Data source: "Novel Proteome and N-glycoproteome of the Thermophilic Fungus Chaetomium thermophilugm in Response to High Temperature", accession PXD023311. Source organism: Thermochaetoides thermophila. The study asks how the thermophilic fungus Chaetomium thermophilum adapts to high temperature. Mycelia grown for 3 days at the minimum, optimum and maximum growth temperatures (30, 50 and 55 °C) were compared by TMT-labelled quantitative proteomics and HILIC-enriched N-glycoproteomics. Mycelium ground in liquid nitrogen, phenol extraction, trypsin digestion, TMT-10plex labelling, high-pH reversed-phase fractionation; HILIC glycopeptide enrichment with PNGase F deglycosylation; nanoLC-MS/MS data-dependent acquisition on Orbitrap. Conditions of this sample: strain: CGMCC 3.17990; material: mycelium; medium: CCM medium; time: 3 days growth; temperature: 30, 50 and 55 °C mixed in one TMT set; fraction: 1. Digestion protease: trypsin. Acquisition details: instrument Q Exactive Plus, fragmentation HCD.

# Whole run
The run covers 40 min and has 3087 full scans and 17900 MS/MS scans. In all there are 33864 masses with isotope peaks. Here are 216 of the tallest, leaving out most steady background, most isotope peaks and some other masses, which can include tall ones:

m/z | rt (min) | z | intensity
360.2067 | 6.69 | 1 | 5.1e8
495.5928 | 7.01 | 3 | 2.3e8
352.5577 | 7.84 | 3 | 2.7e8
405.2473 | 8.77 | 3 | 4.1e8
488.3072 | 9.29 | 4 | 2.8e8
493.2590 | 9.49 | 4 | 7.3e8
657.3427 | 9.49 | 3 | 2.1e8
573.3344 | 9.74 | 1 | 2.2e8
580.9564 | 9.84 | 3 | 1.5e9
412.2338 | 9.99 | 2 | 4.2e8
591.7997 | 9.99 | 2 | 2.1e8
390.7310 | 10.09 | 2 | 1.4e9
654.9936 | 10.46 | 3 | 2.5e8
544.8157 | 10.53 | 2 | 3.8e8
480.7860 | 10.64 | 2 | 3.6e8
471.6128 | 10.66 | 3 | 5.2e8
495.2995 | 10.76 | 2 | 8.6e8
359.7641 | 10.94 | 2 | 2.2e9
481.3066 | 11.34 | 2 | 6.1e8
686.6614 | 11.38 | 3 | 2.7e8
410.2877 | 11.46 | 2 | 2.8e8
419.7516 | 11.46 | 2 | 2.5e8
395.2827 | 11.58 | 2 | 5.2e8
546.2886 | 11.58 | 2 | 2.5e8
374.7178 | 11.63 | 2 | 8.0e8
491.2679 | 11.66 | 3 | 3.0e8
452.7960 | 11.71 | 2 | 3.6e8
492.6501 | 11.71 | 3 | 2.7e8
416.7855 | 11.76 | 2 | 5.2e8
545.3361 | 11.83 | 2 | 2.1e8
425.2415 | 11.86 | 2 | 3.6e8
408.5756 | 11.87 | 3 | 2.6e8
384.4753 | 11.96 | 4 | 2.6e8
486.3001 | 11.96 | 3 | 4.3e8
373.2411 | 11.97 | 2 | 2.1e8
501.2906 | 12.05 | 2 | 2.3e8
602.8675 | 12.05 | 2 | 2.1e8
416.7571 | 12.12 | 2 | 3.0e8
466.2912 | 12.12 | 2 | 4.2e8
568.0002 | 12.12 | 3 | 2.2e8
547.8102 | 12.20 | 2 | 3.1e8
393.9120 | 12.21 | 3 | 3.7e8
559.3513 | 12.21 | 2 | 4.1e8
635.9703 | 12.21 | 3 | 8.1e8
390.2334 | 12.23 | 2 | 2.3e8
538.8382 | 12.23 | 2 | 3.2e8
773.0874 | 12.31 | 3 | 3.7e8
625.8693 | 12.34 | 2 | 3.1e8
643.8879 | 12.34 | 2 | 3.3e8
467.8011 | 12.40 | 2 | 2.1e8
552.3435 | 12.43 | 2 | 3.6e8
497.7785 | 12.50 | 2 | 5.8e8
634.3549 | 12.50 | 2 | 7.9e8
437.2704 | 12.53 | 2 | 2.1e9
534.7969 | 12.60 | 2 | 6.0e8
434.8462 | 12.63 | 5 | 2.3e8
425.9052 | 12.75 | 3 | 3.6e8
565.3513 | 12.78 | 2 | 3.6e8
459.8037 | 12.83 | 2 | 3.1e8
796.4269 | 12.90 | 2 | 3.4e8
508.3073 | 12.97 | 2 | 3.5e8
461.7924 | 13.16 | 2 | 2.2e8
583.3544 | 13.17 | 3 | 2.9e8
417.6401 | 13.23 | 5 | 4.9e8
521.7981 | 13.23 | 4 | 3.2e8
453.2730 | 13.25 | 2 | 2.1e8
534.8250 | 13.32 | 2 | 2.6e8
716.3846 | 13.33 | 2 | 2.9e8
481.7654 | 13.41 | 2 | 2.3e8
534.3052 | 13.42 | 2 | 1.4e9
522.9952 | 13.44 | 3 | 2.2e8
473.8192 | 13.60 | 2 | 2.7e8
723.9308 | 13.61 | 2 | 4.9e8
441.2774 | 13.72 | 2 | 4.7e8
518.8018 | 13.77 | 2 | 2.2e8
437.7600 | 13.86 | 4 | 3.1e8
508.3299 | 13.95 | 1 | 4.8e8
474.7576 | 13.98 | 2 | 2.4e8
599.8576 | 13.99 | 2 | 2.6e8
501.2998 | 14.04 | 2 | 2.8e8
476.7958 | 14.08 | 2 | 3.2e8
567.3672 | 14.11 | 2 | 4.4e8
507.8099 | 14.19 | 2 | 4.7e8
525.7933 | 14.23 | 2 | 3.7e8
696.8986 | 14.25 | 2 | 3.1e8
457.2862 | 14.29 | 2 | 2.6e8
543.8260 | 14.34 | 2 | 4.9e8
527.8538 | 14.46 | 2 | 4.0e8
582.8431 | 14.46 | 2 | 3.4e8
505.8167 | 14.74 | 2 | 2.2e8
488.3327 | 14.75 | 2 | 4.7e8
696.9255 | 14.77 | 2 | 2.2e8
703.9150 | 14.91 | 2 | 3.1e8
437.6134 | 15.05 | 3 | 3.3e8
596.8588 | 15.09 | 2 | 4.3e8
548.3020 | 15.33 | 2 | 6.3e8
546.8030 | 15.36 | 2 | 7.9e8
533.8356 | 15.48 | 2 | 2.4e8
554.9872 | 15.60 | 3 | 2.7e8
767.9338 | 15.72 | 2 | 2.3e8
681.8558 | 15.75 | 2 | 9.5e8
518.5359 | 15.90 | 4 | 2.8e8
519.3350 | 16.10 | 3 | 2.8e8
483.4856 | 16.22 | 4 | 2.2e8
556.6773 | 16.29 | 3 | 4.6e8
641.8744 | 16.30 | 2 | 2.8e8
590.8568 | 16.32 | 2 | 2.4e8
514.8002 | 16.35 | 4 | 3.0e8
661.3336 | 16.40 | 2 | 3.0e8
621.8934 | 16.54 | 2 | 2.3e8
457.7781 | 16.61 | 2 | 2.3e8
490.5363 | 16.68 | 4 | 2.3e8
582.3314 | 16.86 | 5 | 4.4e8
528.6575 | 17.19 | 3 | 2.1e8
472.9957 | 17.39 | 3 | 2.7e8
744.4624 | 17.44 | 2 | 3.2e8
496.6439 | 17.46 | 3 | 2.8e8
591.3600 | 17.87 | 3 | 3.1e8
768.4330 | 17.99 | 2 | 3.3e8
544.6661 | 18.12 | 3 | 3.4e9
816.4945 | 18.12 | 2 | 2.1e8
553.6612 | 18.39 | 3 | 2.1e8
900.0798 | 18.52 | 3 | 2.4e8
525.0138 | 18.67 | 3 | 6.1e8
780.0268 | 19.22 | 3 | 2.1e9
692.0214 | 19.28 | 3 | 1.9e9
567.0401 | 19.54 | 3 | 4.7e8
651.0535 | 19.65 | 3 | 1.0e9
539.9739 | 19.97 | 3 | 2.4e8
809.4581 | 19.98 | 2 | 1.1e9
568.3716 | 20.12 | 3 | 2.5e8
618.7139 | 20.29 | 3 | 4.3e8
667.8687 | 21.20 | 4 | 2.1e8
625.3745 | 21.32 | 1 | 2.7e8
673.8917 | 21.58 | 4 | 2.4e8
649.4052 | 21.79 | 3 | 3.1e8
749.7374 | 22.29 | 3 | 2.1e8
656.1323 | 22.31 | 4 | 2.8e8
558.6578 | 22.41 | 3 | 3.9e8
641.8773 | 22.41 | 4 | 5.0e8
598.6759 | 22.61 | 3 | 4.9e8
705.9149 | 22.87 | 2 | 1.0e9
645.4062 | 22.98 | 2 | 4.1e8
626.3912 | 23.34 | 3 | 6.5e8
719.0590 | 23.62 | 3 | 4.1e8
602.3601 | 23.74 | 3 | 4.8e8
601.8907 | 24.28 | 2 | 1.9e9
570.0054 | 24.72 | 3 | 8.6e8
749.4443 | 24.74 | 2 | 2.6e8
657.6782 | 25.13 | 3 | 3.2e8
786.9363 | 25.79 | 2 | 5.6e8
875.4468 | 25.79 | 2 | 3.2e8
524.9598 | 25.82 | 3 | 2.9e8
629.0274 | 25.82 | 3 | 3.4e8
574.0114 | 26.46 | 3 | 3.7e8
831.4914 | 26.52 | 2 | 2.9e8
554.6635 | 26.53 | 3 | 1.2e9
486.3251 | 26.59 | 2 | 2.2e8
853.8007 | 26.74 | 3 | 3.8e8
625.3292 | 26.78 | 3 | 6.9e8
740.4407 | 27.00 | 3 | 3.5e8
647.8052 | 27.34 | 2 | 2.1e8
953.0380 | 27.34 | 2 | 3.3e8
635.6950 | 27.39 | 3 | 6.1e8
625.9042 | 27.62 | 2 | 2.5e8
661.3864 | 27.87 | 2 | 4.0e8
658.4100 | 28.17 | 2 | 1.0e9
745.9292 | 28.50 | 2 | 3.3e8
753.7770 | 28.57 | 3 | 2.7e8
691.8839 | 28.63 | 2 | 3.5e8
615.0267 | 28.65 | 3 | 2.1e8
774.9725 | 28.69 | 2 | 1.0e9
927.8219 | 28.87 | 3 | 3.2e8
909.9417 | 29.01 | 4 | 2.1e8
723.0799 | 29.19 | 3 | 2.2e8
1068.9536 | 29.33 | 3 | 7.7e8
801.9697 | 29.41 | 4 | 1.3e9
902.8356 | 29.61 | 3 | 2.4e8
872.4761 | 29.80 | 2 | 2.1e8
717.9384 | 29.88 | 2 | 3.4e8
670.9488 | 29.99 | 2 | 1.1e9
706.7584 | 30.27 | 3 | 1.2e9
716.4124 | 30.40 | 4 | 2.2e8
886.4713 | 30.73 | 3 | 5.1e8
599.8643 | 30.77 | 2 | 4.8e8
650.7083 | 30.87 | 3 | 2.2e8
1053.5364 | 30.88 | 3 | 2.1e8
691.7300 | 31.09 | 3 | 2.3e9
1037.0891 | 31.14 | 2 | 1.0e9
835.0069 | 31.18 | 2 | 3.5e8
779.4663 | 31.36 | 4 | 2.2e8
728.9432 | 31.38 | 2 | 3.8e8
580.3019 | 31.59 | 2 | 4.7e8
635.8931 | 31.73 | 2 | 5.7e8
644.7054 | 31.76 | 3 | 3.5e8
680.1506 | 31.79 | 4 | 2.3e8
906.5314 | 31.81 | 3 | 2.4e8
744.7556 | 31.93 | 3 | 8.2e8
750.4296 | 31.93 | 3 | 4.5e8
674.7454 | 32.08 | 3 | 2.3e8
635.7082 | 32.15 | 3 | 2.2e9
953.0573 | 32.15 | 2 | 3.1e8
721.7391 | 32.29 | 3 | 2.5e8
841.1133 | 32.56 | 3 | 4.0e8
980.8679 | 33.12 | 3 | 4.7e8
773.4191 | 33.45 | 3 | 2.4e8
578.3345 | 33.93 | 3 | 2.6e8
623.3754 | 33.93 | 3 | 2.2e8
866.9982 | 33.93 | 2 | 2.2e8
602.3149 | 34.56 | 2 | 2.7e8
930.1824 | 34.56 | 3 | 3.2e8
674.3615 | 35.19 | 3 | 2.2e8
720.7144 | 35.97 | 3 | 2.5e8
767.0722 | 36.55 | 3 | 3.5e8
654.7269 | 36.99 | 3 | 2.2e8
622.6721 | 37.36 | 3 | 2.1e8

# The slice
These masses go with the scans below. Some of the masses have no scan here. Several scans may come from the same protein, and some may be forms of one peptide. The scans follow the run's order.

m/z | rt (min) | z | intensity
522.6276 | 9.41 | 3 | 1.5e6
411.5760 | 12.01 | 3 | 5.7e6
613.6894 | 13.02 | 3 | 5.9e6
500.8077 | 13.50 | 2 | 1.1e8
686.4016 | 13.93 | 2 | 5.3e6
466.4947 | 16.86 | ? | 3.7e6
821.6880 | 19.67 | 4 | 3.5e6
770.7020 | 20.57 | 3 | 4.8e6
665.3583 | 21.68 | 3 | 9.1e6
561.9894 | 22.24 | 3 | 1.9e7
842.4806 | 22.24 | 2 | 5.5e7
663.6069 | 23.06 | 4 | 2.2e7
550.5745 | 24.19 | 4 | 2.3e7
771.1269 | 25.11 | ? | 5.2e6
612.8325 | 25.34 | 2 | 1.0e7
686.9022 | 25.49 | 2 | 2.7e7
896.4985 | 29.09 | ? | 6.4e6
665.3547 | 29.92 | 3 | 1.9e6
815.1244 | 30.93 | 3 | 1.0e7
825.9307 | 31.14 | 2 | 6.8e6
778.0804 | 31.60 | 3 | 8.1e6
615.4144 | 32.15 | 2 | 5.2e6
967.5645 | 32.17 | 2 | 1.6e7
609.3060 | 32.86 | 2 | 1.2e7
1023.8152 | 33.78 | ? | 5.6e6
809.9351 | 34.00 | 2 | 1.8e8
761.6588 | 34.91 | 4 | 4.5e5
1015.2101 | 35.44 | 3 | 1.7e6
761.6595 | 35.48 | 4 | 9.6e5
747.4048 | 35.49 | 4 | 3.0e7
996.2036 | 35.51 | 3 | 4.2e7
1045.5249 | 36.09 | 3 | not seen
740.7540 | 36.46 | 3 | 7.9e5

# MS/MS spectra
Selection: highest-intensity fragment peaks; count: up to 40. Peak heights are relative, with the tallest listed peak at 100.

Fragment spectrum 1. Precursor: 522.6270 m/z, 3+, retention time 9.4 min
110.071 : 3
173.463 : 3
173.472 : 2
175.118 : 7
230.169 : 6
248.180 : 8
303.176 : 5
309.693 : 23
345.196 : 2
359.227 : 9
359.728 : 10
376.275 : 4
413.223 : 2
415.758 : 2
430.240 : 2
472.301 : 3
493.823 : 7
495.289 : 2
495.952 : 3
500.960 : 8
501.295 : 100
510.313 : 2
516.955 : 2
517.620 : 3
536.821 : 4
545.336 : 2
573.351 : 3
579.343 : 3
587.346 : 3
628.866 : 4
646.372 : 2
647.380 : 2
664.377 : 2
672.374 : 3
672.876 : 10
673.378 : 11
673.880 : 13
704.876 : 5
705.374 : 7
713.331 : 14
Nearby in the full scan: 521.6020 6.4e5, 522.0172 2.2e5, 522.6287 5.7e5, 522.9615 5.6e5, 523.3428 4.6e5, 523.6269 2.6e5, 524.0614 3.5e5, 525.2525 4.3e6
Best candidate: (+229.16)-DK(+229.16)QLETM(+15.99)AR (90%)
Peaks accounted for: 501.295 parent-CH4SO+++, 175.118 y1, 230.169 tag ion, 536.821 b5++, 587.346 b6++, 472.301 b4++, 415.758 b3++, 345.196 b1, 516.955 parent-NH3+++, 430.240 y4-CH4SO

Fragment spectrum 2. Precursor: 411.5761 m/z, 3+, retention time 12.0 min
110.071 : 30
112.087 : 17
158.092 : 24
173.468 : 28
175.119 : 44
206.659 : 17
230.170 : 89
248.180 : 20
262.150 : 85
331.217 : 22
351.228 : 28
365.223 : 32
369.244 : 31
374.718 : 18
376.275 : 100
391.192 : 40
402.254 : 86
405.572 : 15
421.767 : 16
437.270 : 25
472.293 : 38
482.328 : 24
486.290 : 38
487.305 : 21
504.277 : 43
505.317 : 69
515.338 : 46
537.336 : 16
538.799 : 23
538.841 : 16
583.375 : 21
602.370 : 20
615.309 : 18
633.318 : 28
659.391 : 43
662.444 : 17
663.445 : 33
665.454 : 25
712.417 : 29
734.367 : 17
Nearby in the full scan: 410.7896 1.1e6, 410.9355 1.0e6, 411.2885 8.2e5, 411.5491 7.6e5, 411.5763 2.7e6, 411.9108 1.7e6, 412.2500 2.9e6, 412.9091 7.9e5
Best candidate: (+229.16)-RLTELESR (98%)
Peaks accounted for: 230.170 tag ion, 262.150 y2, 175.119 y1, 504.277 y4, 391.192 y3, 486.290 b6++, 365.223 b4++, 712.417 b4-NH3, 633.318 y5, 482.328 b2-NH3, 158.092 y1-NH3, 583.375 b3-NH3, 615.309 y5-H2O, 112.087 immonium R-NH3, 734.367 y6, 421.767 b5++, 405.572 parent-H2O+++

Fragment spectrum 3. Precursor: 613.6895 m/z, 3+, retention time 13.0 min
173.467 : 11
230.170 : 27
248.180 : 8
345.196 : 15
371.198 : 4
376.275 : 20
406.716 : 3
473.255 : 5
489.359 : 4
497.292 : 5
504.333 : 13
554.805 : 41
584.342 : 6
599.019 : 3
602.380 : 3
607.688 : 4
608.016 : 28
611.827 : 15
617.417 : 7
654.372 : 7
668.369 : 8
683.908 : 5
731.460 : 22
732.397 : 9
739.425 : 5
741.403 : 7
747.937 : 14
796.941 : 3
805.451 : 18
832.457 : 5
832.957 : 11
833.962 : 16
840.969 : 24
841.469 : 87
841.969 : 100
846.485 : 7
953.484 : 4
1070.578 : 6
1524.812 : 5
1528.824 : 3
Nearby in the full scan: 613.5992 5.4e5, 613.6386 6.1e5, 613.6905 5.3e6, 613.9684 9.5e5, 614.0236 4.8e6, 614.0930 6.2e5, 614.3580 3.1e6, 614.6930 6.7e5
Best candidate: (+229.16)-DQYK(+229.16)DNIQK(+229.16) (99%)
Peaks accounted for: 554.805 b5++, 608.016 parent-NH3+++, 230.170 tag ion, 731.460 y4, 376.275 y1, 611.827 b6++, 345.196 b1, 747.937 y8++, 504.333 y2, 732.397 b8++, 668.369 b7++, 617.417 y3, 846.485 y5, 473.255 b2, 739.425 y8-NH3++, 497.292 b4++, 683.908 y7++, 607.688 parent-H2O+++, 602.380 y6++

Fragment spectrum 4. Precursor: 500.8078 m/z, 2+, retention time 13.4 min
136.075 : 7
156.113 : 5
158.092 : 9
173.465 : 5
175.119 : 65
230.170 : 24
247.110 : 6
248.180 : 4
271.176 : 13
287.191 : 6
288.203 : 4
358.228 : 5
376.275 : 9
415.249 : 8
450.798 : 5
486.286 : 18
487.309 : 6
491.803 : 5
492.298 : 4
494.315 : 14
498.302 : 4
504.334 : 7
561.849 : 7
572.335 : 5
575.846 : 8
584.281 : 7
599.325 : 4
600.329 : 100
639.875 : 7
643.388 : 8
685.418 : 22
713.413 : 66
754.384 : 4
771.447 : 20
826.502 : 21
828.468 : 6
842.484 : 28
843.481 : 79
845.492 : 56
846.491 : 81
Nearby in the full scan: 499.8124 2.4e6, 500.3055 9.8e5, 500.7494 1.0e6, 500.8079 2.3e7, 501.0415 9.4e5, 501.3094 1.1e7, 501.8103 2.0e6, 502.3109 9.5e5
Best candidate: (+229.16)-GAGANILR (99%)
Peaks accounted for: 600.329 b5, 713.413 b6, 175.119 y1, 230.170 tag ion, 685.418 a6, 826.502 b7, 486.286 b4, 271.176 y2-NH3, 158.092 y1-NH3, 643.388 y6, 415.249 b3, 287.191 b1, 491.803 parent-H2O++, 358.228 b2, 572.335 a5, 288.203 y2, 498.302 y4-NH3, 492.298 parent-NH3++

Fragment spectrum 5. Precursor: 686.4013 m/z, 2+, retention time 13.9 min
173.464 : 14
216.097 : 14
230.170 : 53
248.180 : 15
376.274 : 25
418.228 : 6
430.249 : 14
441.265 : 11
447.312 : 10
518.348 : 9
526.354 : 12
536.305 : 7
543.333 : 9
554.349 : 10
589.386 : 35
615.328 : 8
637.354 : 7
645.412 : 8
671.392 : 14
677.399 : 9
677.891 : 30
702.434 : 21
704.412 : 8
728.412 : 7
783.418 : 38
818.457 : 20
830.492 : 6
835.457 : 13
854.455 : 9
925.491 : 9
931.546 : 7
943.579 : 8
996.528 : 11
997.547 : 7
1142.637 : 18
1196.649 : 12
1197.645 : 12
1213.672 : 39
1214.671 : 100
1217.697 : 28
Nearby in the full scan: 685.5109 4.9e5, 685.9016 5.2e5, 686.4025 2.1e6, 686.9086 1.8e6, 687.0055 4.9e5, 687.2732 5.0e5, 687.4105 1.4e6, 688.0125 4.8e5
Best candidate: (+229.16)-PNINDAAAK(+229.16) (99%)
Peaks accounted for: 230.170 tag ion, 783.418 b5, 589.386 y4, 677.891 parent-NH3++, 376.274 y1, 818.457 y6, 526.354 a3, 441.265 b2, 996.528 b8, 447.312 y2, 554.349 b3, 677.399 parent-H2O++, 518.348 y3, 854.455 b6, 925.491 b7, 704.412 y5, 931.546 y7

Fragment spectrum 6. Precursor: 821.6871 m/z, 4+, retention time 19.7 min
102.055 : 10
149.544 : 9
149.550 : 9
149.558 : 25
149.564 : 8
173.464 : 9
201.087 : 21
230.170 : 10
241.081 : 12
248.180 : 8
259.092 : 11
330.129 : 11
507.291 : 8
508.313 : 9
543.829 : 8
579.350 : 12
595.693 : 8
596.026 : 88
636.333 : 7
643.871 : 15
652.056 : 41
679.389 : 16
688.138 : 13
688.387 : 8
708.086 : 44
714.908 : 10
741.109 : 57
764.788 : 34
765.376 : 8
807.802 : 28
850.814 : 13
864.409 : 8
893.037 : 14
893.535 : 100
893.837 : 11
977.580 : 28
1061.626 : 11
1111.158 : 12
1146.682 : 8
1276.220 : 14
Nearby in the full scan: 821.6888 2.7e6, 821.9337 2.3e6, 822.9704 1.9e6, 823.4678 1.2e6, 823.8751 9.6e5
Best candidate: (+229.16)-K(+229.16)AEVEAAEAAK(+229.16)PAPAVAEEQAEEADA as its M+1 isotope (98%)
Peaks accounted for: 893.535 b11++, 596.026 b11+++, 741.109 b16+++, 708.086 b15+++, 652.056 b13+++, 764.788 b17+++, 807.802 b18+++, 977.580 b13++, 201.087 int(AE), 679.389 b9++, 643.871 b8++, 850.814 b19+++, 1111.158 b16++, 241.081 int(EE-H2O), 579.350 b7++, 330.129 int(AEE), 259.092 int(EE), 1061.626 b15++, 102.055 immonium E, 714.908 b10++, 230.170 tag ion, 508.313 b5++, 543.829 b6++, 1146.682 b17++, 507.291 int(PAPAVA)

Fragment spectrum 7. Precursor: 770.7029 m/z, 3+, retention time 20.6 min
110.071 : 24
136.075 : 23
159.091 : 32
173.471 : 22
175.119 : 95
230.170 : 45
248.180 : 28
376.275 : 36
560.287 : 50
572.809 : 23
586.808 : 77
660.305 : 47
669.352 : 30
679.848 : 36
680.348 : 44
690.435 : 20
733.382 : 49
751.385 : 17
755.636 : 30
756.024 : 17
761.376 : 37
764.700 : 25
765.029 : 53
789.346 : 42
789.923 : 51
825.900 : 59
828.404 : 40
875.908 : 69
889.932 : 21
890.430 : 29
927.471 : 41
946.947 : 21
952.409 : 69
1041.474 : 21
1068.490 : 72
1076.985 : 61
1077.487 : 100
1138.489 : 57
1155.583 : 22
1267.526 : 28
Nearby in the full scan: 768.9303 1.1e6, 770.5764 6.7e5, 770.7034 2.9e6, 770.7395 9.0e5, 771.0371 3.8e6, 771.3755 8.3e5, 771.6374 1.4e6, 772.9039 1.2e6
Best candidate: (+229.16)-TNDREVVEWYEQNQDR (98%)
Peaks accounted for: 175.119 y1, 586.808 b8++, 1068.490 b15++, 875.908 y13++, 952.409 y7, 825.900 b11++, 1138.489 y8, 765.029 parent-NH3+++, 560.287 b3, 660.305 y5, 230.170 tag ion, 680.348 b9++ isotope, 789.346 y6, 927.471 b6-NH3, 828.404 b5-NH3, 761.376 b10++, 679.848 b9++, 159.091 immonium W, 890.430 b12++ isotope, 1267.526 y9, 764.700 parent-H2O+++, 136.075 immonium Y, 1155.583 b8-NH3, 889.932 b12++, 946.947 b13++

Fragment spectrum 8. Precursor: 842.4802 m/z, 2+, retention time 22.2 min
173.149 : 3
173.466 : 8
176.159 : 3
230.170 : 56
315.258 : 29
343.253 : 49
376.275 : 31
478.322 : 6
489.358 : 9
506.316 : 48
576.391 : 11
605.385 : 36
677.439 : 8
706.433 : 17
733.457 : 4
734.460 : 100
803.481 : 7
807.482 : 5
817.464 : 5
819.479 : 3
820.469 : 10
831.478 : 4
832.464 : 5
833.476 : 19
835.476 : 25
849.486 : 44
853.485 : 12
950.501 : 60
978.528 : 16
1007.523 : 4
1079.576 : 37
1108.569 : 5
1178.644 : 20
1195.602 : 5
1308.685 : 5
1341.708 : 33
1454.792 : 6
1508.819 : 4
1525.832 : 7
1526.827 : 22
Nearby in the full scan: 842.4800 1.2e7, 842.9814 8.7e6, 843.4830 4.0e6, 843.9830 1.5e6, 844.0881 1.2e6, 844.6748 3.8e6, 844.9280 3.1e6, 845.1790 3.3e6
Best candidate: (+229.16)-IYVTEN(+0.98)GTSLK(+229.16) (99%)
Peaks accounted for: 734.460 y5, 950.501 b6, 230.170 tag ion, 343.253 b1, 506.316 b2, 849.486 y6, 1079.576 y8, 605.385 b3, 1341.708 y10, 376.275 y1, 315.258 a1, 835.476 b5, 1178.644 y9, 833.476 parent-H2O++, 706.433 b4, 978.528 y7, 576.391 y3, 489.358 y2, 677.439 y4, 478.322 a2, 1195.602 b9, 1308.685 b10, 832.464 y6-NH3, 807.482 a5, 817.464 b5-H2O, 1108.569 b8, 831.478 y6-H2O, 1007.523 b7

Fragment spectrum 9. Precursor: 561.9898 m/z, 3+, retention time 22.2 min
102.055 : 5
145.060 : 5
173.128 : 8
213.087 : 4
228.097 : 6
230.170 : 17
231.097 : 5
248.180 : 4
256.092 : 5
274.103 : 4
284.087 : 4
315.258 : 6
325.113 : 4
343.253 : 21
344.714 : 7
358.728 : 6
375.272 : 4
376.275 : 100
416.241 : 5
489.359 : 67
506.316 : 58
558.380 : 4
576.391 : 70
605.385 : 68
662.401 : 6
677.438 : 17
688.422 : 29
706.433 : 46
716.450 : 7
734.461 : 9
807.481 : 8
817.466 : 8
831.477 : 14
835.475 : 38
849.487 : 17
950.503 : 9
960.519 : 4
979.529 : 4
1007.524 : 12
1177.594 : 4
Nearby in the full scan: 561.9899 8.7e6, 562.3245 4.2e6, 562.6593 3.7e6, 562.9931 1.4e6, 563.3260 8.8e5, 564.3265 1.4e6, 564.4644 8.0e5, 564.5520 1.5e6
Same neutral mass as scan 8, in a different charge state and at about the same time. Shared peaks include that scan's b6, b7, y1, y2, y3, y4, y5 and y6.
Best candidate: (+229.16)-IYVTEN(+0.98)GTSLK(+229.16) (99%)
Peaks accounted for: 376.275 y1, 576.391 y3, 605.385 b3, 489.359 y2, 506.316 b2, 706.433 b4, 835.475 b5, 688.422 b4-H2O, 343.253 b1, 677.438 y4, 230.170 tag ion, 849.487 y6, 831.477 y6-H2O, 1007.524 b7, 950.503 b6, 734.461 y5, 817.466 b5-H2O, 807.481 a5, 716.450 y5-H2O, 315.258 a1, 358.728 y5-H2O++, 231.097 int(TE), 416.241 y6-H2O++, 256.092 int(N(+0.98)GT-H2O), 102.055 immonium E, 960.519 y7-H2O, 274.103 int(N(+0.98)GT), 1177.594 b9-H2O, 213.087 int(TE-H2O), 558.380 y3-H2O, 979.529 a7

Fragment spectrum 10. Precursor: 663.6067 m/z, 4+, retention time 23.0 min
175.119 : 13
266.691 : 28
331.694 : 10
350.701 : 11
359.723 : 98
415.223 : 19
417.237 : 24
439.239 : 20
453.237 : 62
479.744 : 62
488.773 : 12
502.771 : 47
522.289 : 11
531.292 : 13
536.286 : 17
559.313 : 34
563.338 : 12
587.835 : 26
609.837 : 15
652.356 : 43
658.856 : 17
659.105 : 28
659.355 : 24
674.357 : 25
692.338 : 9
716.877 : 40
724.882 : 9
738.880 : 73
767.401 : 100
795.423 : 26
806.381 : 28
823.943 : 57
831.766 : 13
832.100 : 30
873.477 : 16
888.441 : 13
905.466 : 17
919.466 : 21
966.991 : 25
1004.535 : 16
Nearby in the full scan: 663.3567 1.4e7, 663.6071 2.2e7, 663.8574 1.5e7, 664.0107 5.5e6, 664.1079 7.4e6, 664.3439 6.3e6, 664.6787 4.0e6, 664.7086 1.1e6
Best candidate: (+229.16)-RFENEVITEEIVEDGEK(+229.16)R as its M+1 isotope (99%)
Peaks accounted for: 767.401 y11++, 359.723 y4++, 738.880 b10++, 453.237 b5++, 823.943 y12++, 502.771 b6++, 652.356 y9++, 716.877 y10++, 559.313 b7++, 659.105 parent-NH3++++, 266.691 y2++, 795.423 b11++, 587.835 y8++, 966.991 b14++, 674.357 b9++, 659.355 int(DGEK(+229.16)), 417.237 y5++, 658.856 parent-H2O++++, 905.466 b5, 873.477 y13++, 1004.535 b6, 609.837 b8++, 531.292 y7++, 175.119 y1, 888.441 b5-NH3, 522.289 y7-H2O++, 331.694 b3++

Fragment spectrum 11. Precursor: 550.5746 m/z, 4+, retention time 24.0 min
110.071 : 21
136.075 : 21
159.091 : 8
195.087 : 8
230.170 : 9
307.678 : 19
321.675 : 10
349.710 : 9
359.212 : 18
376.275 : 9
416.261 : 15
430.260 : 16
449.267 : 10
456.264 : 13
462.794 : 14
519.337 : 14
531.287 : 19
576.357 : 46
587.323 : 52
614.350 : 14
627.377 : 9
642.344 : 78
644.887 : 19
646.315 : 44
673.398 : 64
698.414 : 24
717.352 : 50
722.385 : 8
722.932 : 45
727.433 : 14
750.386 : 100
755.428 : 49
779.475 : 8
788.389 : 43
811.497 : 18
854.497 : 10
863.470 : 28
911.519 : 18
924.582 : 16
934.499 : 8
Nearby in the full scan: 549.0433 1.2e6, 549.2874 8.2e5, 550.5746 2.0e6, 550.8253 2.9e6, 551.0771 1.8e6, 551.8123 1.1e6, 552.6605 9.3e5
Best candidate: (+229.16)-EPWIVGHNILIAH(+57.02)GK(+229.16) (75%); or anything else (25%)
Peaks accounted for: 642.344 b3, 673.398 y10++, 755.428 b4, 576.357 y8++, 722.932 y11++, 698.414 y4, 110.071 immonium H, 644.887 y9++, 359.212 b1, 911.519 b6, 811.497 y5, 924.582 y6, 430.260 y9+++, 727.433 a4, 614.350 a3, 519.337 y7++, 462.794 y6++, 456.264 b2, 449.267 y10+++, 854.497 b5, 627.377 y3, 349.710 y4++, 376.275 y1, 230.170 tag ion, 159.091 immonium W, 195.087 int(GH), 779.475 y12++

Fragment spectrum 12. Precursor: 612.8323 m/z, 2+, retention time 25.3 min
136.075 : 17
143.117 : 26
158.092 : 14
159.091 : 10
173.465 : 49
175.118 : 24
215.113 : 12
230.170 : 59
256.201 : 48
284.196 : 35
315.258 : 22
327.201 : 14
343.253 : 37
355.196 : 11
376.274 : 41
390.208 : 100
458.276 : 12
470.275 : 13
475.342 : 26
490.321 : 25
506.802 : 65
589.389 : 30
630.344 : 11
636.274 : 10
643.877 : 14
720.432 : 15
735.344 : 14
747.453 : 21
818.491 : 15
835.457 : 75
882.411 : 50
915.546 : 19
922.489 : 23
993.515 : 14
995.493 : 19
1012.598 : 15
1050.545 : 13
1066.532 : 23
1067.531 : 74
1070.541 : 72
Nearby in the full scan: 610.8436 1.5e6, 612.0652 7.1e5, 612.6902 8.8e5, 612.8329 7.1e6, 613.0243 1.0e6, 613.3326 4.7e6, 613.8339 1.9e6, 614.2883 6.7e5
Best candidate: (+229.16)-LFVMDSAGR (99%)
Peaks accounted for: 390.208 y4, 835.457 b5, 230.170 tag ion, 882.411 y8, 343.253 b1, 589.389 b3, 490.321 b2, 175.118 y1, 922.489 b6, 315.258 a1, 720.432 b4, 158.092 y1-NH3, 735.344 y7, 1050.545 b8, 215.113 y2-NH3, 636.274 y6

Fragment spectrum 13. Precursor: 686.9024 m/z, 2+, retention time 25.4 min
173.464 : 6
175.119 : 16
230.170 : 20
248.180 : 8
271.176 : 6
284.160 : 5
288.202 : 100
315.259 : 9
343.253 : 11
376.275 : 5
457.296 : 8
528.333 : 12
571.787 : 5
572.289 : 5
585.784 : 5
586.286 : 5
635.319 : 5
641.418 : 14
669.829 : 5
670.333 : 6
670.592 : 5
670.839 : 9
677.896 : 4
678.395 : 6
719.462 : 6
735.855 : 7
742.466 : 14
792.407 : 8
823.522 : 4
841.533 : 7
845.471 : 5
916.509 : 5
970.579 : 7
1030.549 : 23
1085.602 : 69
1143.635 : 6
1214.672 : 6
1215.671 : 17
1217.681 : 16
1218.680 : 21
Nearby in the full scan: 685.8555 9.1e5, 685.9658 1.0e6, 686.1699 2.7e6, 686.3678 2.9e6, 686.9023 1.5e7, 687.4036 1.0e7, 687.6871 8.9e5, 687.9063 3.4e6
Best candidate: (+229.16)-INALTVEDLR (99%)
Peaks accounted for: 288.202 y2, 1085.602 b8, 1030.549 y9, 230.170 tag ion, 175.119 y1, 742.466 b5, 641.418 b4, 528.333 b3, 343.253 b1, 315.259 a1, 457.296 b2, 841.533 b6, 970.579 b7, 678.395 parent-NH3++, 271.176 y2-NH3, 845.471 y7, 916.509 y8, 677.896 parent-H2O++, 823.522 b6-H2O

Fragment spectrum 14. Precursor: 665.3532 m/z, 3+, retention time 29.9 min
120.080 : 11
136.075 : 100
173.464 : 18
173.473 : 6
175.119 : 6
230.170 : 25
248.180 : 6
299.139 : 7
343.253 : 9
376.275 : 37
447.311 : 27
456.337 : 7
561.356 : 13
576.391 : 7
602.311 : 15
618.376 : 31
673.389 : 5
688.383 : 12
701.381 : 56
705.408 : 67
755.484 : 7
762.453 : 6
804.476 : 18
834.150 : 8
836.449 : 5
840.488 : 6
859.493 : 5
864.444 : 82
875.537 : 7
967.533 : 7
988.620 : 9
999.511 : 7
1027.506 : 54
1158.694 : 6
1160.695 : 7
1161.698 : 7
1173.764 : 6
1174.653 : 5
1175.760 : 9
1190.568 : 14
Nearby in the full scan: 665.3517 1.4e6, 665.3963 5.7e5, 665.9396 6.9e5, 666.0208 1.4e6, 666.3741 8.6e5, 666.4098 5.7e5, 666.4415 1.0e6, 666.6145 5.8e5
Best candidate: (+229.16)-GEWVYYYVSGNAK(+229.16) (99%)
Peaks accounted for: 136.075 immonium Y, 864.444 b5, 705.408 y5, 701.381 b4, 1027.506 b6, 376.275 y1, 618.376 y4, 447.311 y2, 230.170 tag ion, 804.476 y6, 602.311 b3, 1190.568 b7, 561.356 y3, 688.383 y5-NH3, 999.511 a6, 967.533 y7, 673.389 a4, 836.449 a5
Probably mixed in: (+229.16)-LILADLSK(+229.16), 2+, precursor 665.94. Ions: 456.337 b2, 576.391 y3, 755.484 b5, 762.453 y5, 875.537 y6, 988.620 y7

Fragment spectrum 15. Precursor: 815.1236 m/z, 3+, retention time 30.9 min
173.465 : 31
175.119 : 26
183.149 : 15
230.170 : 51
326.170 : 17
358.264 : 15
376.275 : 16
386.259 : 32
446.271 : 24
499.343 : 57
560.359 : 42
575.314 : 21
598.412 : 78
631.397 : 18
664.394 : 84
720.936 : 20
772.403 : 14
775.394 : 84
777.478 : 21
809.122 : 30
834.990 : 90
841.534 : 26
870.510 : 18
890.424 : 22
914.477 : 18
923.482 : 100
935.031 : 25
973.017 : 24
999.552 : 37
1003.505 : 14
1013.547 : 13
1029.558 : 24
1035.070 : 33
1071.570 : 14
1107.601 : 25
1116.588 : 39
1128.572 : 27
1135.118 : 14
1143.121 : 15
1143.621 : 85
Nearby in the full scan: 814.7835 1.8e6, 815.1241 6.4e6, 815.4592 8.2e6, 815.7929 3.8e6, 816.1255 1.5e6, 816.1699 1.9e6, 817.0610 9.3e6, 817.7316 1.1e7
Best candidate: (+229.16)-GVIVPC(+57.02)K(+229.16)DLLDAEEALSR (99%)
Peaks accounted for: 923.482 y14++, 834.990 b11++, 775.394 y7, 664.394 b8++, 598.412 b4, 499.343 b3, 230.170 tag ion, 1116.588 y10, 999.552 b14++, 1035.070 b15++, 386.259 b2, 809.122 parent-H2O+++, 175.119 y1, 935.031 b13++, 446.271 y4, 973.017 y15++, 1029.558 y16++, 890.424 y8, 575.314 y5, 777.478 b10++, 720.936 b9++, 914.477 y14-H2O++, 870.510 b12++, 358.264 a2, 1135.118 b17++, 1003.505 y9

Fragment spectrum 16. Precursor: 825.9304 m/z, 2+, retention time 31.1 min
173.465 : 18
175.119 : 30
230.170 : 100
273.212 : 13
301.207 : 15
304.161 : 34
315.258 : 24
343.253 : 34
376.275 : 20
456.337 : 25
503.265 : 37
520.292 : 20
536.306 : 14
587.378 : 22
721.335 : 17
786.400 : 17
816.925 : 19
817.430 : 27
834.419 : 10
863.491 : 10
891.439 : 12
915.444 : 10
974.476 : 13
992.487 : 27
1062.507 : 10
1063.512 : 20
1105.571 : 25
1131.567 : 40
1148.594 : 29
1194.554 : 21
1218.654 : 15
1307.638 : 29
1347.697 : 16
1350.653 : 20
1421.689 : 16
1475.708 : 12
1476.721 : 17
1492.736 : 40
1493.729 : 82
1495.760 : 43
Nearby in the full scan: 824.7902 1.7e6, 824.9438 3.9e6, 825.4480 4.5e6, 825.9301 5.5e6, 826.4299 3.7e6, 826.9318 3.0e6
Best candidate: (+229.16)-ASDW(+31.99)LGTLLEER (90%)
Peaks accounted for: 230.170 tag ion, 1131.567 y9-NH3, 503.265 b3, 304.161 y2, 175.119 y1, 1148.594 y9, 992.487 b7, 817.430 parent-H2O++ isotope, 1105.571 b8, 1350.653 y11, 816.925 parent-H2O++, 721.335 b4, 1347.697 b10, 301.207 b1, 1218.654 b9, 974.476 b7-H2O, 273.212 a1, 891.439 b6, 834.419 b5

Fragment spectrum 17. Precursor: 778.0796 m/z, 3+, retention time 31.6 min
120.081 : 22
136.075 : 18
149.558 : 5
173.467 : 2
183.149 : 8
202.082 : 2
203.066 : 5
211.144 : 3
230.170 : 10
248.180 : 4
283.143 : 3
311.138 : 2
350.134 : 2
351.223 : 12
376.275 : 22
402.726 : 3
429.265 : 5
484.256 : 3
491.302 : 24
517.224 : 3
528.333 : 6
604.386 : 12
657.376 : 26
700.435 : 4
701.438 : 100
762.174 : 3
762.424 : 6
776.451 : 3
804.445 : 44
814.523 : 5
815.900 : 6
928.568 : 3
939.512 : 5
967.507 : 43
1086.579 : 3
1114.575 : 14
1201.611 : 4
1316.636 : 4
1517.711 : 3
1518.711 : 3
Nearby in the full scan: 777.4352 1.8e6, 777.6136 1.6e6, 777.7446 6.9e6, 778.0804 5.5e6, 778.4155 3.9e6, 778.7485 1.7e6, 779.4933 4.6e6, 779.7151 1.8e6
Best candidate: (+229.16)-AQVEFYFSDSNLPIDK(+229.16) as its M+1 isotope (99%)
Peaks accounted for: 701.438 y4, 804.445 b5, 967.507 b6, 657.376 b4, 491.302 y2, 376.275 y1, 120.081 immonium F, 136.075 immonium Y, 1114.575 b7, 604.386 y3, 351.223 y4++, 230.170 tag ion, 183.149 int(LP-CO), 528.333 b3, 939.512 a6, 203.066 int(SD), 814.523 y5, 429.265 b2, 1316.636 b9, 1201.611 b8, 1518.711 b11 isotope, 776.451 a5, 283.143 int(FY-CO), 1517.711 b11, 211.144 int(LP), 928.568 y6, 1086.579 a7, 202.082 int(SN), 311.138 int(FY), 350.134 int(FSD)

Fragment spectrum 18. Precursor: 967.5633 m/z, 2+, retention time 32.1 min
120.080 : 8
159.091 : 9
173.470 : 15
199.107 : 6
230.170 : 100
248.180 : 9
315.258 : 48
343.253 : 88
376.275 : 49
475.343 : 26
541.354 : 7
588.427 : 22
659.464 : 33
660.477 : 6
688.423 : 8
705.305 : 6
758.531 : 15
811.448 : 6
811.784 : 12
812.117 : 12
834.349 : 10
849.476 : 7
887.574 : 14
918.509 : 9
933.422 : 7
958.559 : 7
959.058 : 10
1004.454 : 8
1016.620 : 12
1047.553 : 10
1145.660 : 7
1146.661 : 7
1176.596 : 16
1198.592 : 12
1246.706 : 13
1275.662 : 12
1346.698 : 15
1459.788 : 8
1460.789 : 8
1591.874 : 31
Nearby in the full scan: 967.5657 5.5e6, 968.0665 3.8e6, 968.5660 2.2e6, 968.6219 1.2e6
Best candidate: (+229.16)-LPTFTEEEVALVK(+229.16) (99%)
Peaks accounted for: 230.170 tag ion, 343.253 b1, 376.275 y1, 315.258 a1, 659.464 y4, 1591.874 y12, 475.343 y2, 588.427 y3, 1176.596 b8, 758.531 y5, 1346.698 b10, 887.574 y6, 1246.706 y9, 1275.662 b9, 1016.620 y7, 1047.553 b7, 959.058 parent-NH3++, 918.509 b6, 688.423 b4, 120.080 immonium F, 1460.789 b11 isotope, 1459.788 b11, 1146.661 y8 isotope, 958.559 parent-H2O++, 541.354 b3, 1145.660 y8, 705.305 int(PTFTEE), 199.107 int(PT)

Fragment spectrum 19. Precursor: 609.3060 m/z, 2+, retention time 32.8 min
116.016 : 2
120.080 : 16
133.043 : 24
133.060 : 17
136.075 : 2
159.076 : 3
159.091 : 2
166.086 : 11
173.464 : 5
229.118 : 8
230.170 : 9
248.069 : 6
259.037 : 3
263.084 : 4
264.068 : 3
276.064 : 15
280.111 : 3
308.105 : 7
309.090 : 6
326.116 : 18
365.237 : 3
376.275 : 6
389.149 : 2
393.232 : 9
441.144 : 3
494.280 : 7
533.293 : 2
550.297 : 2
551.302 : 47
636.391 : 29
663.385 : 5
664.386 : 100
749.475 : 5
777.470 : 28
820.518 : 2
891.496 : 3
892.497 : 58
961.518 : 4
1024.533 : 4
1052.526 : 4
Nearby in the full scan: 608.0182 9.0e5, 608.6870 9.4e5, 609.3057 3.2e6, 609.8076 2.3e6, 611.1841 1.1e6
Best candidate: (+229.16)-YTGIIDC(+57.02)F (99%)
Peaks accounted for: 664.386 b4, 892.497 b6, 551.302 b3, 636.391 a4, 777.470 b5, 133.043 immonium C(cam), 326.116 y2, 120.080 immonium F, 276.064 int(DC(+57.02)), 166.086 y1, 230.170 tag ion, 393.232 b1, 229.118 int(ID), 308.105 y2-H2O, 494.280 b2, 248.069 int(DC(+57.02)-CO), 749.475 a5, 1052.526 b7, 1024.533 a7, 365.237 a1, 441.144 y3, 159.076 int(TG), 136.075 immonium Y, 533.293 b3-H2O, 389.149 int(IDC(+57.02))

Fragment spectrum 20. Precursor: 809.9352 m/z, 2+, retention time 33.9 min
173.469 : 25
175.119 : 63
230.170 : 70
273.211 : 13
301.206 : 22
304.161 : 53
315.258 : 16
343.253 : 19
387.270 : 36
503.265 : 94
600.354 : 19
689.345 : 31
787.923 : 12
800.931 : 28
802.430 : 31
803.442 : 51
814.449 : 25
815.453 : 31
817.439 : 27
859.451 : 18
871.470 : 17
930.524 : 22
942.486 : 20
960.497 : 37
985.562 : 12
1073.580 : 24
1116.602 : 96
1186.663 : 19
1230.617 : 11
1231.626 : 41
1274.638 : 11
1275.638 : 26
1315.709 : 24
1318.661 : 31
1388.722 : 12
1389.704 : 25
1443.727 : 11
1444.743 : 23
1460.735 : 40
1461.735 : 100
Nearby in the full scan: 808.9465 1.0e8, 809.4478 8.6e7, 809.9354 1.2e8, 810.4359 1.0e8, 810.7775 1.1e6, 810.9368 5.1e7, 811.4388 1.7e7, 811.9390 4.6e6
Relative to scan 16, this peptide measures about 31.99 Da lighter. The peaks in common include scan 16's b1, b3, y1 and y2. Moved by the same mass: scan 16's b4 to 689.345, b5 to 802.430, b6 to 859.451, b7 to 960.497, b8 to 1073.580.
Best candidate: (+229.16)-ASDWLGTLLEER (99%)
Peaks accounted for: 1116.602 y9, 503.265 b3, 230.170 tag ion, 175.119 y1, 304.161 y2, 1231.626 y10, 960.497 b7, 802.430 b5, 1318.661 y11, 689.345 b4, 800.931 parent-H2O++, 817.439 y7, 1073.580 b8, 1315.709 b10, 1444.743 b11, 930.524 y8, 301.206 b1, 942.486 b7-H2O, 1186.663 b9, 859.451 b6, 273.211 a1
Probably mixed in: (+229.16)-LGAEVDGIMDLVR, 2+, precursor 808.95. Ions: 387.270 y3, 600.354 b4, 803.442 y7, 814.449 b6, 871.470 b7, 1230.617 b10, 1274.638 y12

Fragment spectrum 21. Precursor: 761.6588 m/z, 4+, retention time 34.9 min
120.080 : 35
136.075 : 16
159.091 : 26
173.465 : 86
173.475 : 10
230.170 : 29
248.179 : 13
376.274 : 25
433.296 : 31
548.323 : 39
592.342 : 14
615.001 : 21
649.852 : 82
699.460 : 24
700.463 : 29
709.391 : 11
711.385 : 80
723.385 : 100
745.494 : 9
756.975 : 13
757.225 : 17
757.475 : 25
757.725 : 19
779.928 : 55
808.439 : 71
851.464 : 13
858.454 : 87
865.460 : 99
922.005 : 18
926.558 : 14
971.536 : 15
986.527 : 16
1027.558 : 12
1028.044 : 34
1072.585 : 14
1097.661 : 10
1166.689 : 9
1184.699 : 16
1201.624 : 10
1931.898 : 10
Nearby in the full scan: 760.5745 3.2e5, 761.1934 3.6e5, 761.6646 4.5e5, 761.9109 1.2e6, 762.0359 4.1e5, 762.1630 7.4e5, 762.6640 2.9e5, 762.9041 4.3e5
Best candidate: (+229.16)-K(+229.16)GTPPEDDFLGNLETLFYD(+57.02)K(+229.16) (90%)
Peaks accounted for: 723.385 b9++, 865.460 b12++, 858.454 y4, 649.852 b8++, 711.385 y3, 808.439 b11++, 779.928 b10++, 548.323 y2, 120.080 immonium F, 1028.044 b15-H2O++, 230.170 tag ion, 376.274 y1, 922.005 b13++, 136.075 immonium Y, 986.527 b14++, 971.536 y5, 1072.585 y6, 592.342 b7++, 1201.624 y7, 745.494 b3

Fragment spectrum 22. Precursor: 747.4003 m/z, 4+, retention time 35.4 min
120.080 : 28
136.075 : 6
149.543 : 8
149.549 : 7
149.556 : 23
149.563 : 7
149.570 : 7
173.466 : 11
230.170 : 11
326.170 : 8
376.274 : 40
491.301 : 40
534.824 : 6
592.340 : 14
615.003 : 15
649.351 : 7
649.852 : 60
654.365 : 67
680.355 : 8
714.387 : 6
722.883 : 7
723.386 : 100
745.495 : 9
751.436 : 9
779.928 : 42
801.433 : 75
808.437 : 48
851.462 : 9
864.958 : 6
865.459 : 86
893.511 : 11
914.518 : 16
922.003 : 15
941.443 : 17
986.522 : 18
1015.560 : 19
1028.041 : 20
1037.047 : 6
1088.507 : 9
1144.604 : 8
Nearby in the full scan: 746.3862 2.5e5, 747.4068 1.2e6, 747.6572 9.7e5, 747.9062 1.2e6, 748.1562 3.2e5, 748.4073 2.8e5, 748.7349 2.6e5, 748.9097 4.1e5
Against scan 21, this peptide measures about 57.03 Da lighter. The peaks in common include that scan's b8++, b9++, b10++, b11++, b12++, b13++, b14++ and y1. Shifted by that mass: that scan's y2 to 491.301, y3 to 654.365, y4 to 801.433, y5 to 914.518, y6 to 1015.560.
Best candidate: (+229.16)-K(+229.16)GTPPEDDFLGNLETLFYDK(+229.16) (90%)
Peaks accounted for: 723.386 b9++, 865.459 b12++, 801.433 y4, 654.365 y3, 649.852 b8++, 808.437 b11++, 779.928 b10++, 491.301 y2, 376.274 y1, 120.080 immonium F, 1028.041 b15-H2O++, 1015.560 y6, 986.522 b14++, 914.518 y5, 922.003 b13++, 592.340 b7++, 230.170 tag ion, 745.495 b3, 1144.604 y7, 534.824 b6++, 136.075 immonium Y, 714.387 b9-H2O++, 1037.047 b15++

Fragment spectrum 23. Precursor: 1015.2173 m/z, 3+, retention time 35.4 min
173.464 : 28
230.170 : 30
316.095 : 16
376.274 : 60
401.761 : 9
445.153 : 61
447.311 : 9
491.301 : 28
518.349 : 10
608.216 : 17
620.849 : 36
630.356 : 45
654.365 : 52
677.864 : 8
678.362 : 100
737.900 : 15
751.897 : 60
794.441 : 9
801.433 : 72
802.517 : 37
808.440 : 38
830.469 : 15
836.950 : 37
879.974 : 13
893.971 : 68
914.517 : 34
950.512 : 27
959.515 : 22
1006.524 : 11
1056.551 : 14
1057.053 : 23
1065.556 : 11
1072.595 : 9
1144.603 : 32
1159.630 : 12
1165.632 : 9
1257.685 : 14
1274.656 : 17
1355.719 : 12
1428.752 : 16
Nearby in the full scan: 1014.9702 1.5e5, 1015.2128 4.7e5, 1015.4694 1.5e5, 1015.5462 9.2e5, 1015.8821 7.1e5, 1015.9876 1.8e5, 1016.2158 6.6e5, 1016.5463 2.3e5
Best candidate: unassigned

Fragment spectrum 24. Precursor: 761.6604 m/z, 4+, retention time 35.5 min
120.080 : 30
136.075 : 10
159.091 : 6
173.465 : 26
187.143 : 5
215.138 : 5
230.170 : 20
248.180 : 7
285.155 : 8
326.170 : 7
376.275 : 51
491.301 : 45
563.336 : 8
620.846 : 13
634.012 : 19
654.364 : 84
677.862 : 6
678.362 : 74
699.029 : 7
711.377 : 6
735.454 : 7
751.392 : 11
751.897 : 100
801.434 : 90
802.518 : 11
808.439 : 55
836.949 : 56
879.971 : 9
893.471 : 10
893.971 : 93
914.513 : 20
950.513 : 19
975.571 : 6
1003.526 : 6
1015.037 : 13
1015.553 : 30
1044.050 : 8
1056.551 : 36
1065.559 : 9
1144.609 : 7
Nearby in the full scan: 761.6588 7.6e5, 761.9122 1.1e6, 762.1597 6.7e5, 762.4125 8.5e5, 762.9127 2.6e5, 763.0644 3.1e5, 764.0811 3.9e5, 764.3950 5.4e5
Best candidate: (+229.16)-K(+229.16)GTPPE(+57.02)DDFLGNLETLFYDK(+229.16) (40%); or (+229.16)-K(+229.16)GTPPED(+57.02)DFLGNLETLFYDK(+229.16) (5%); or anything else (55%)
Fragments explained for the leading candidate: 751.897 b9++, 893.971 b12++, 801.434 y4, 654.364 y3, 678.362 b8++, 836.949 b11++, 808.439 b10++, 376.275 y1, 491.301 y2, 1056.551 b15-H2O++, 120.080 immonium F, 914.513 y5, 230.170 tag ion, 950.513 b13++, 620.846 b7++, 1015.037 b14++, 893.471 y13-H2O++, 136.075 immonium Y, 1065.559 b15++, 563.336 b6++, 285.155 int(LGN), 1144.609 y7, 677.862 y9-NH3++, 187.143 int(TL-CO), 215.138 int(TL)

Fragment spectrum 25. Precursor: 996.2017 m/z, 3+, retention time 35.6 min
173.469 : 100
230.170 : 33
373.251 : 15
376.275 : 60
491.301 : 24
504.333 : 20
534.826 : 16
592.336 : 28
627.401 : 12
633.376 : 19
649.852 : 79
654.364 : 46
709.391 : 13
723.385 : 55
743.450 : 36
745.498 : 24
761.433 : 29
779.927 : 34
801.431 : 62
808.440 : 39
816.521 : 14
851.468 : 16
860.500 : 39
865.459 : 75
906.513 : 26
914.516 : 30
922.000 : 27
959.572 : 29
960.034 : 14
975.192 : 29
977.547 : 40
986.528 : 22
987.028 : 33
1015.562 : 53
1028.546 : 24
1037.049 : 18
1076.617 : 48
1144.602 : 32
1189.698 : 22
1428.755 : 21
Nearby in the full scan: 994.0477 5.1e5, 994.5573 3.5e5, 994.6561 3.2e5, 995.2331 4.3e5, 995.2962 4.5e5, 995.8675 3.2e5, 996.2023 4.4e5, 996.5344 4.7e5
The same neutral mass as scan 22, in a different charge state and at about the same time. Shared peaks include that scan's b15++, y1, y2, y3, y4, y5, y6 and y7.
Best candidate: (+229.16)-K(+229.16)GTPPEDDFLGNLETLFYDK(+229.16) (99%)
Peaks accounted for: 649.852 b8++, 865.459 b12++, 801.431 y4, 376.275 y1, 723.385 b9++, 1015.562 y6, 654.364 y3, 808.440 b11++, 779.927 b10++, 230.170 tag ion, 987.028 b14++ isotope, 1144.602 y7, 914.516 y5, 592.336 b7++, 922.000 b13++, 745.498 b3, 491.301 y2, 986.528 b14++, 1428.755 y10, 1037.049 b15++, 534.826 b6++, 373.251 b3++

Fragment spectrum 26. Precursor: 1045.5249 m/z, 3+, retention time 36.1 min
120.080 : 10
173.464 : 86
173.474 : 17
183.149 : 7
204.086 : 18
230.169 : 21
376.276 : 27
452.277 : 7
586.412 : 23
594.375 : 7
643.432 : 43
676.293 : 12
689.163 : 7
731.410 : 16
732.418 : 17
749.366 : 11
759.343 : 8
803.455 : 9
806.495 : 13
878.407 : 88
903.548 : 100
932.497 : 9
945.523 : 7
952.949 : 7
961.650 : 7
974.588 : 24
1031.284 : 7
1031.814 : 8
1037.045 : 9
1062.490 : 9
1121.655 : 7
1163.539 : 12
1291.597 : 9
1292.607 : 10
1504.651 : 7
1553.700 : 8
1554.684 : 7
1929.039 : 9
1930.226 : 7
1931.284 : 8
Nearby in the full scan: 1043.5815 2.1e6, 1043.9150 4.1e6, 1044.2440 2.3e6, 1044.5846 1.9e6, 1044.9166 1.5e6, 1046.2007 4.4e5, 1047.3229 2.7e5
Best candidate: (+229.16)-GFGEEEPSTQFDIEAFFAPYGPIK(+229.16) (99%)
Peaks accounted for: 903.548 y6, 878.407 b6, 643.432 y4, 376.276 y1, 974.588 y7, 586.412 y3, 230.169 tag ion, 806.495 y5, 676.293 int(PSTQFD), 1163.539 b9, 749.366 b5, 1292.607 b10 isotope, 120.080 immonium F, 1291.597 b10, 1037.045 y16++, 1062.490 b8, 1553.700 b12, 1121.655 y8, 452.277 y6++

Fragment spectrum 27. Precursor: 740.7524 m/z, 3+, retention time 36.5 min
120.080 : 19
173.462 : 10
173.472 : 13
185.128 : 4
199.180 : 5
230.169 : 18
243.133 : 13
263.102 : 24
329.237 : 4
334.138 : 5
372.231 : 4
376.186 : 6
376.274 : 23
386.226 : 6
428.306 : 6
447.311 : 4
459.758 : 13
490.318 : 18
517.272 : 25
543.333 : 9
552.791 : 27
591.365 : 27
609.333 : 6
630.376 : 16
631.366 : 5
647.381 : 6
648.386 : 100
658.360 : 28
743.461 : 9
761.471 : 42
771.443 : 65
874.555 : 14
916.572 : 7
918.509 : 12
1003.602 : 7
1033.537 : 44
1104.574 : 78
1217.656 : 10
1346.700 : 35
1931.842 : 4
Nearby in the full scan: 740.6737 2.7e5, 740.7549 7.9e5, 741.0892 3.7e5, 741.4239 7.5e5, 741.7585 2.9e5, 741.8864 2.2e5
Best candidate: (+229.16)-VVN(+0.98)DIFDALEIIGTNK(+229.16) (99%)
Peaks accounted for: 648.386 y4, 1104.574 b8, 771.443 b5, 1033.537 b7, 761.471 y5, 1346.700 b10, 658.360 b4, 591.365 y3, 263.102 int(FD), 376.274 y1, 120.080 immonium F, 230.169 tag ion, 490.318 y2, 630.376 y4-H2O, 874.555 y6, 243.133 int(LE), 918.509 b6, 1217.656 b9, 543.333 b3, 743.461 y5-H2O, 1003.602 y7, 376.186 int(DIF), 428.306 b2, 334.138 int(FDA), 372.231 y5-H2O++, 185.128 int(AL), 329.237 b1

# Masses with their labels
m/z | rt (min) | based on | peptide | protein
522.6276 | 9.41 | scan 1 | (+229.16)-DK(+229.16)QLETM(+15.99)AR | Acetyl-CoA carboxylase-like protein (G0S3L5)
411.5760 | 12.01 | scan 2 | (+229.16)-RLTELESR | Acetyl-CoA carboxylase-like protein (G0S3L5)
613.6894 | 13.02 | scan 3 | (+229.16)-DQYK(+229.16)DNIQK(+229.16) | Acetyl-CoA carboxylase-like protein (G0S3L5)
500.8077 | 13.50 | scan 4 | (+229.16)-GAGANILR | ADP/ATP translocase (G0S1Y8)
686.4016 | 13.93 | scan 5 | (+229.16)-PNINDAAAK(+229.16) | Putative pyridoxal phosphate binding protein (G0RZJ0)
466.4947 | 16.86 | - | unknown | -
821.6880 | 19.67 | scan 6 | (+229.16)-K(+229.16)AEVEAAEAAK(+229.16)PAPAVAEEQAEEADA as its M+1 isotope | beta-glucosidase (G0SHK8)
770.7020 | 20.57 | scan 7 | (+229.16)-TNDREVVEWYEQNQDR | Acetyl-CoA carboxylase-like protein (G0S3L5)
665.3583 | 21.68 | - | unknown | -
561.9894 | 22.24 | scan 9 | (+229.16)-IYVTEN(+0.98)GTSLK(+229.16) | beta-glucosidase (G0SHK8)
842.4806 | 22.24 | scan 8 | (+229.16)-IYVTEN(+0.98)GTSLK(+229.16) | beta-glucosidase (G0SHK8)
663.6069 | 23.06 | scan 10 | (+229.16)-RFENEVITEEIVEDGEK(+229.16)R as its M+1 isotope | Acetyl-CoA carboxylase-like protein (G0S3L5)
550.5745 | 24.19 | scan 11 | (+229.16)-EPWIVGHNILIAH(+57.02)GK(+229.16) (uncertain) | beta-glucosidase (G0SHK8), if the peptide is right
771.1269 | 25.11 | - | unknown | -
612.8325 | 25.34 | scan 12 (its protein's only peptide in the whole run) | (+229.16)-LFVMDSAGR | Transcription initiation factor TFIID subunit 12 domain-containing protein (G0S2A1) (rests on one peptide)
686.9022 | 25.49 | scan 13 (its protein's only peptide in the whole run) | (+229.16)-INALTVEDLR | Mitochondrial-processing peptidase subunit alpha (G0S6M9) (rests on one peptide)
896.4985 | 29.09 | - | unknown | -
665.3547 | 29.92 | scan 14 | (+229.16)-GEWVYYYVSGNAK(+229.16) | Acetyl-CoA carboxylase-like protein (G0S3L5)
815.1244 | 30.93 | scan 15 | (+229.16)-GVIVPC(+57.02)K(+229.16)DLLDAEEALSR | Acetyl-CoA carboxylase-like protein (G0S3L5)
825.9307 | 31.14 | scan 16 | (+229.16)-ASDW(+31.99)LGTLLEER | Putative pyridoxal phosphate binding protein (G0RZJ0)
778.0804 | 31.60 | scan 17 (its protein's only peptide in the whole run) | (+229.16)-AQVEFYFSDSNLPIDK(+229.16) as its M+1 isotope | Uncharacterized protein (G0S574) (rests on one peptide)
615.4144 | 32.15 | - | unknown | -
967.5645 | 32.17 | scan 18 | (+229.16)-LPTFTEEEVALVK(+229.16) | beta-glucosidase (G0SHK8)
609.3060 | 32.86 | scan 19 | (+229.16)-YTGIIDC(+57.02)F | ADP/ATP translocase (G0S1Y8)
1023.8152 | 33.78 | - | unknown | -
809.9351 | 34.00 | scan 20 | (+229.16)-ASDWLGTLLEER | Putative pyridoxal phosphate binding protein (G0RZJ0)
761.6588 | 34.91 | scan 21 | (+229.16)-K(+229.16)GTPPEDDFLGNLETLFYD(+57.02)K(+229.16) | beta-glucosidase (G0SHK8)
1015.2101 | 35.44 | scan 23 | unknown | -
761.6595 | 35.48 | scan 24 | (+229.16)-K(+229.16)GTPPE(+57.02)DDFLGNLETLFYDK(+229.16) (only a guess) | beta-glucosidase (G0SHK8), if the peptide is right
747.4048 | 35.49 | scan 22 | (+229.16)-K(+229.16)GTPPEDDFLGNLETLFYDK(+229.16) | beta-glucosidase (G0SHK8)
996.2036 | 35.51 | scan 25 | (+229.16)-K(+229.16)GTPPEDDFLGNLETLFYDK(+229.16) | beta-glucosidase (G0SHK8)
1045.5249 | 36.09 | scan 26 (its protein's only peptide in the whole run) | (+229.16)-GFGEEEPSTQFDIEAFFAPYGPIK(+229.16) | Uncharacterized protein (G0S574) (rests on one peptide)
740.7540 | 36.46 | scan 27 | (+229.16)-VVN(+0.98)DIFDALEIIGTNK(+229.16) | Acetyl-CoA carboxylase-like protein (G0S3L5)

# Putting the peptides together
- Scans 1, 2, 3, 7, 10, 14, 15 and 27: 8 peptides of Acetyl-CoA carboxylase-like protein (CTHT_0021690, G0S3L5, Chaetomium thermophilum). These scans cover residues 956-964, 1009-1016, 1189-1206, 1396-1411, 1500-1512, 1710-1727, 2079-2087 and 2224-2239 of its 2297 residues.
- Scans 4 and 19: 2 peptides of ADP/ATP translocase (CTHT_0015330, G0S1Y8, Chaetomium thermophilum). These scans cover residues 59-66 and 280-287 of its 315 residues.
- Scans 5, 16 and 20: 2 peptides of Putative pyridoxal phosphate binding protein (CTHT_0003130, G0RZJ0, Chaetomium thermophilum). These scans cover residues 3-11 and 247-258 of its 420 residues.
- Scans 6, 8, 9, 18, 21, 22 and 25: 4 peptides of beta-glucosidase (CTHT_0070390, G0SHK8, Chaetomium thermophilum). These scans cover residues 285-297, 317-336, 373-383 and 475-500 of its 500 residues. Scans 11 and 24 may belong here too.
- Scans 17 and 26: 2 peptides of Uncharacterized protein (CTHT_0032500, G0S574, Chaetomium thermophilum). These scans cover residues 91-106 and 186-209 of its 408 residues.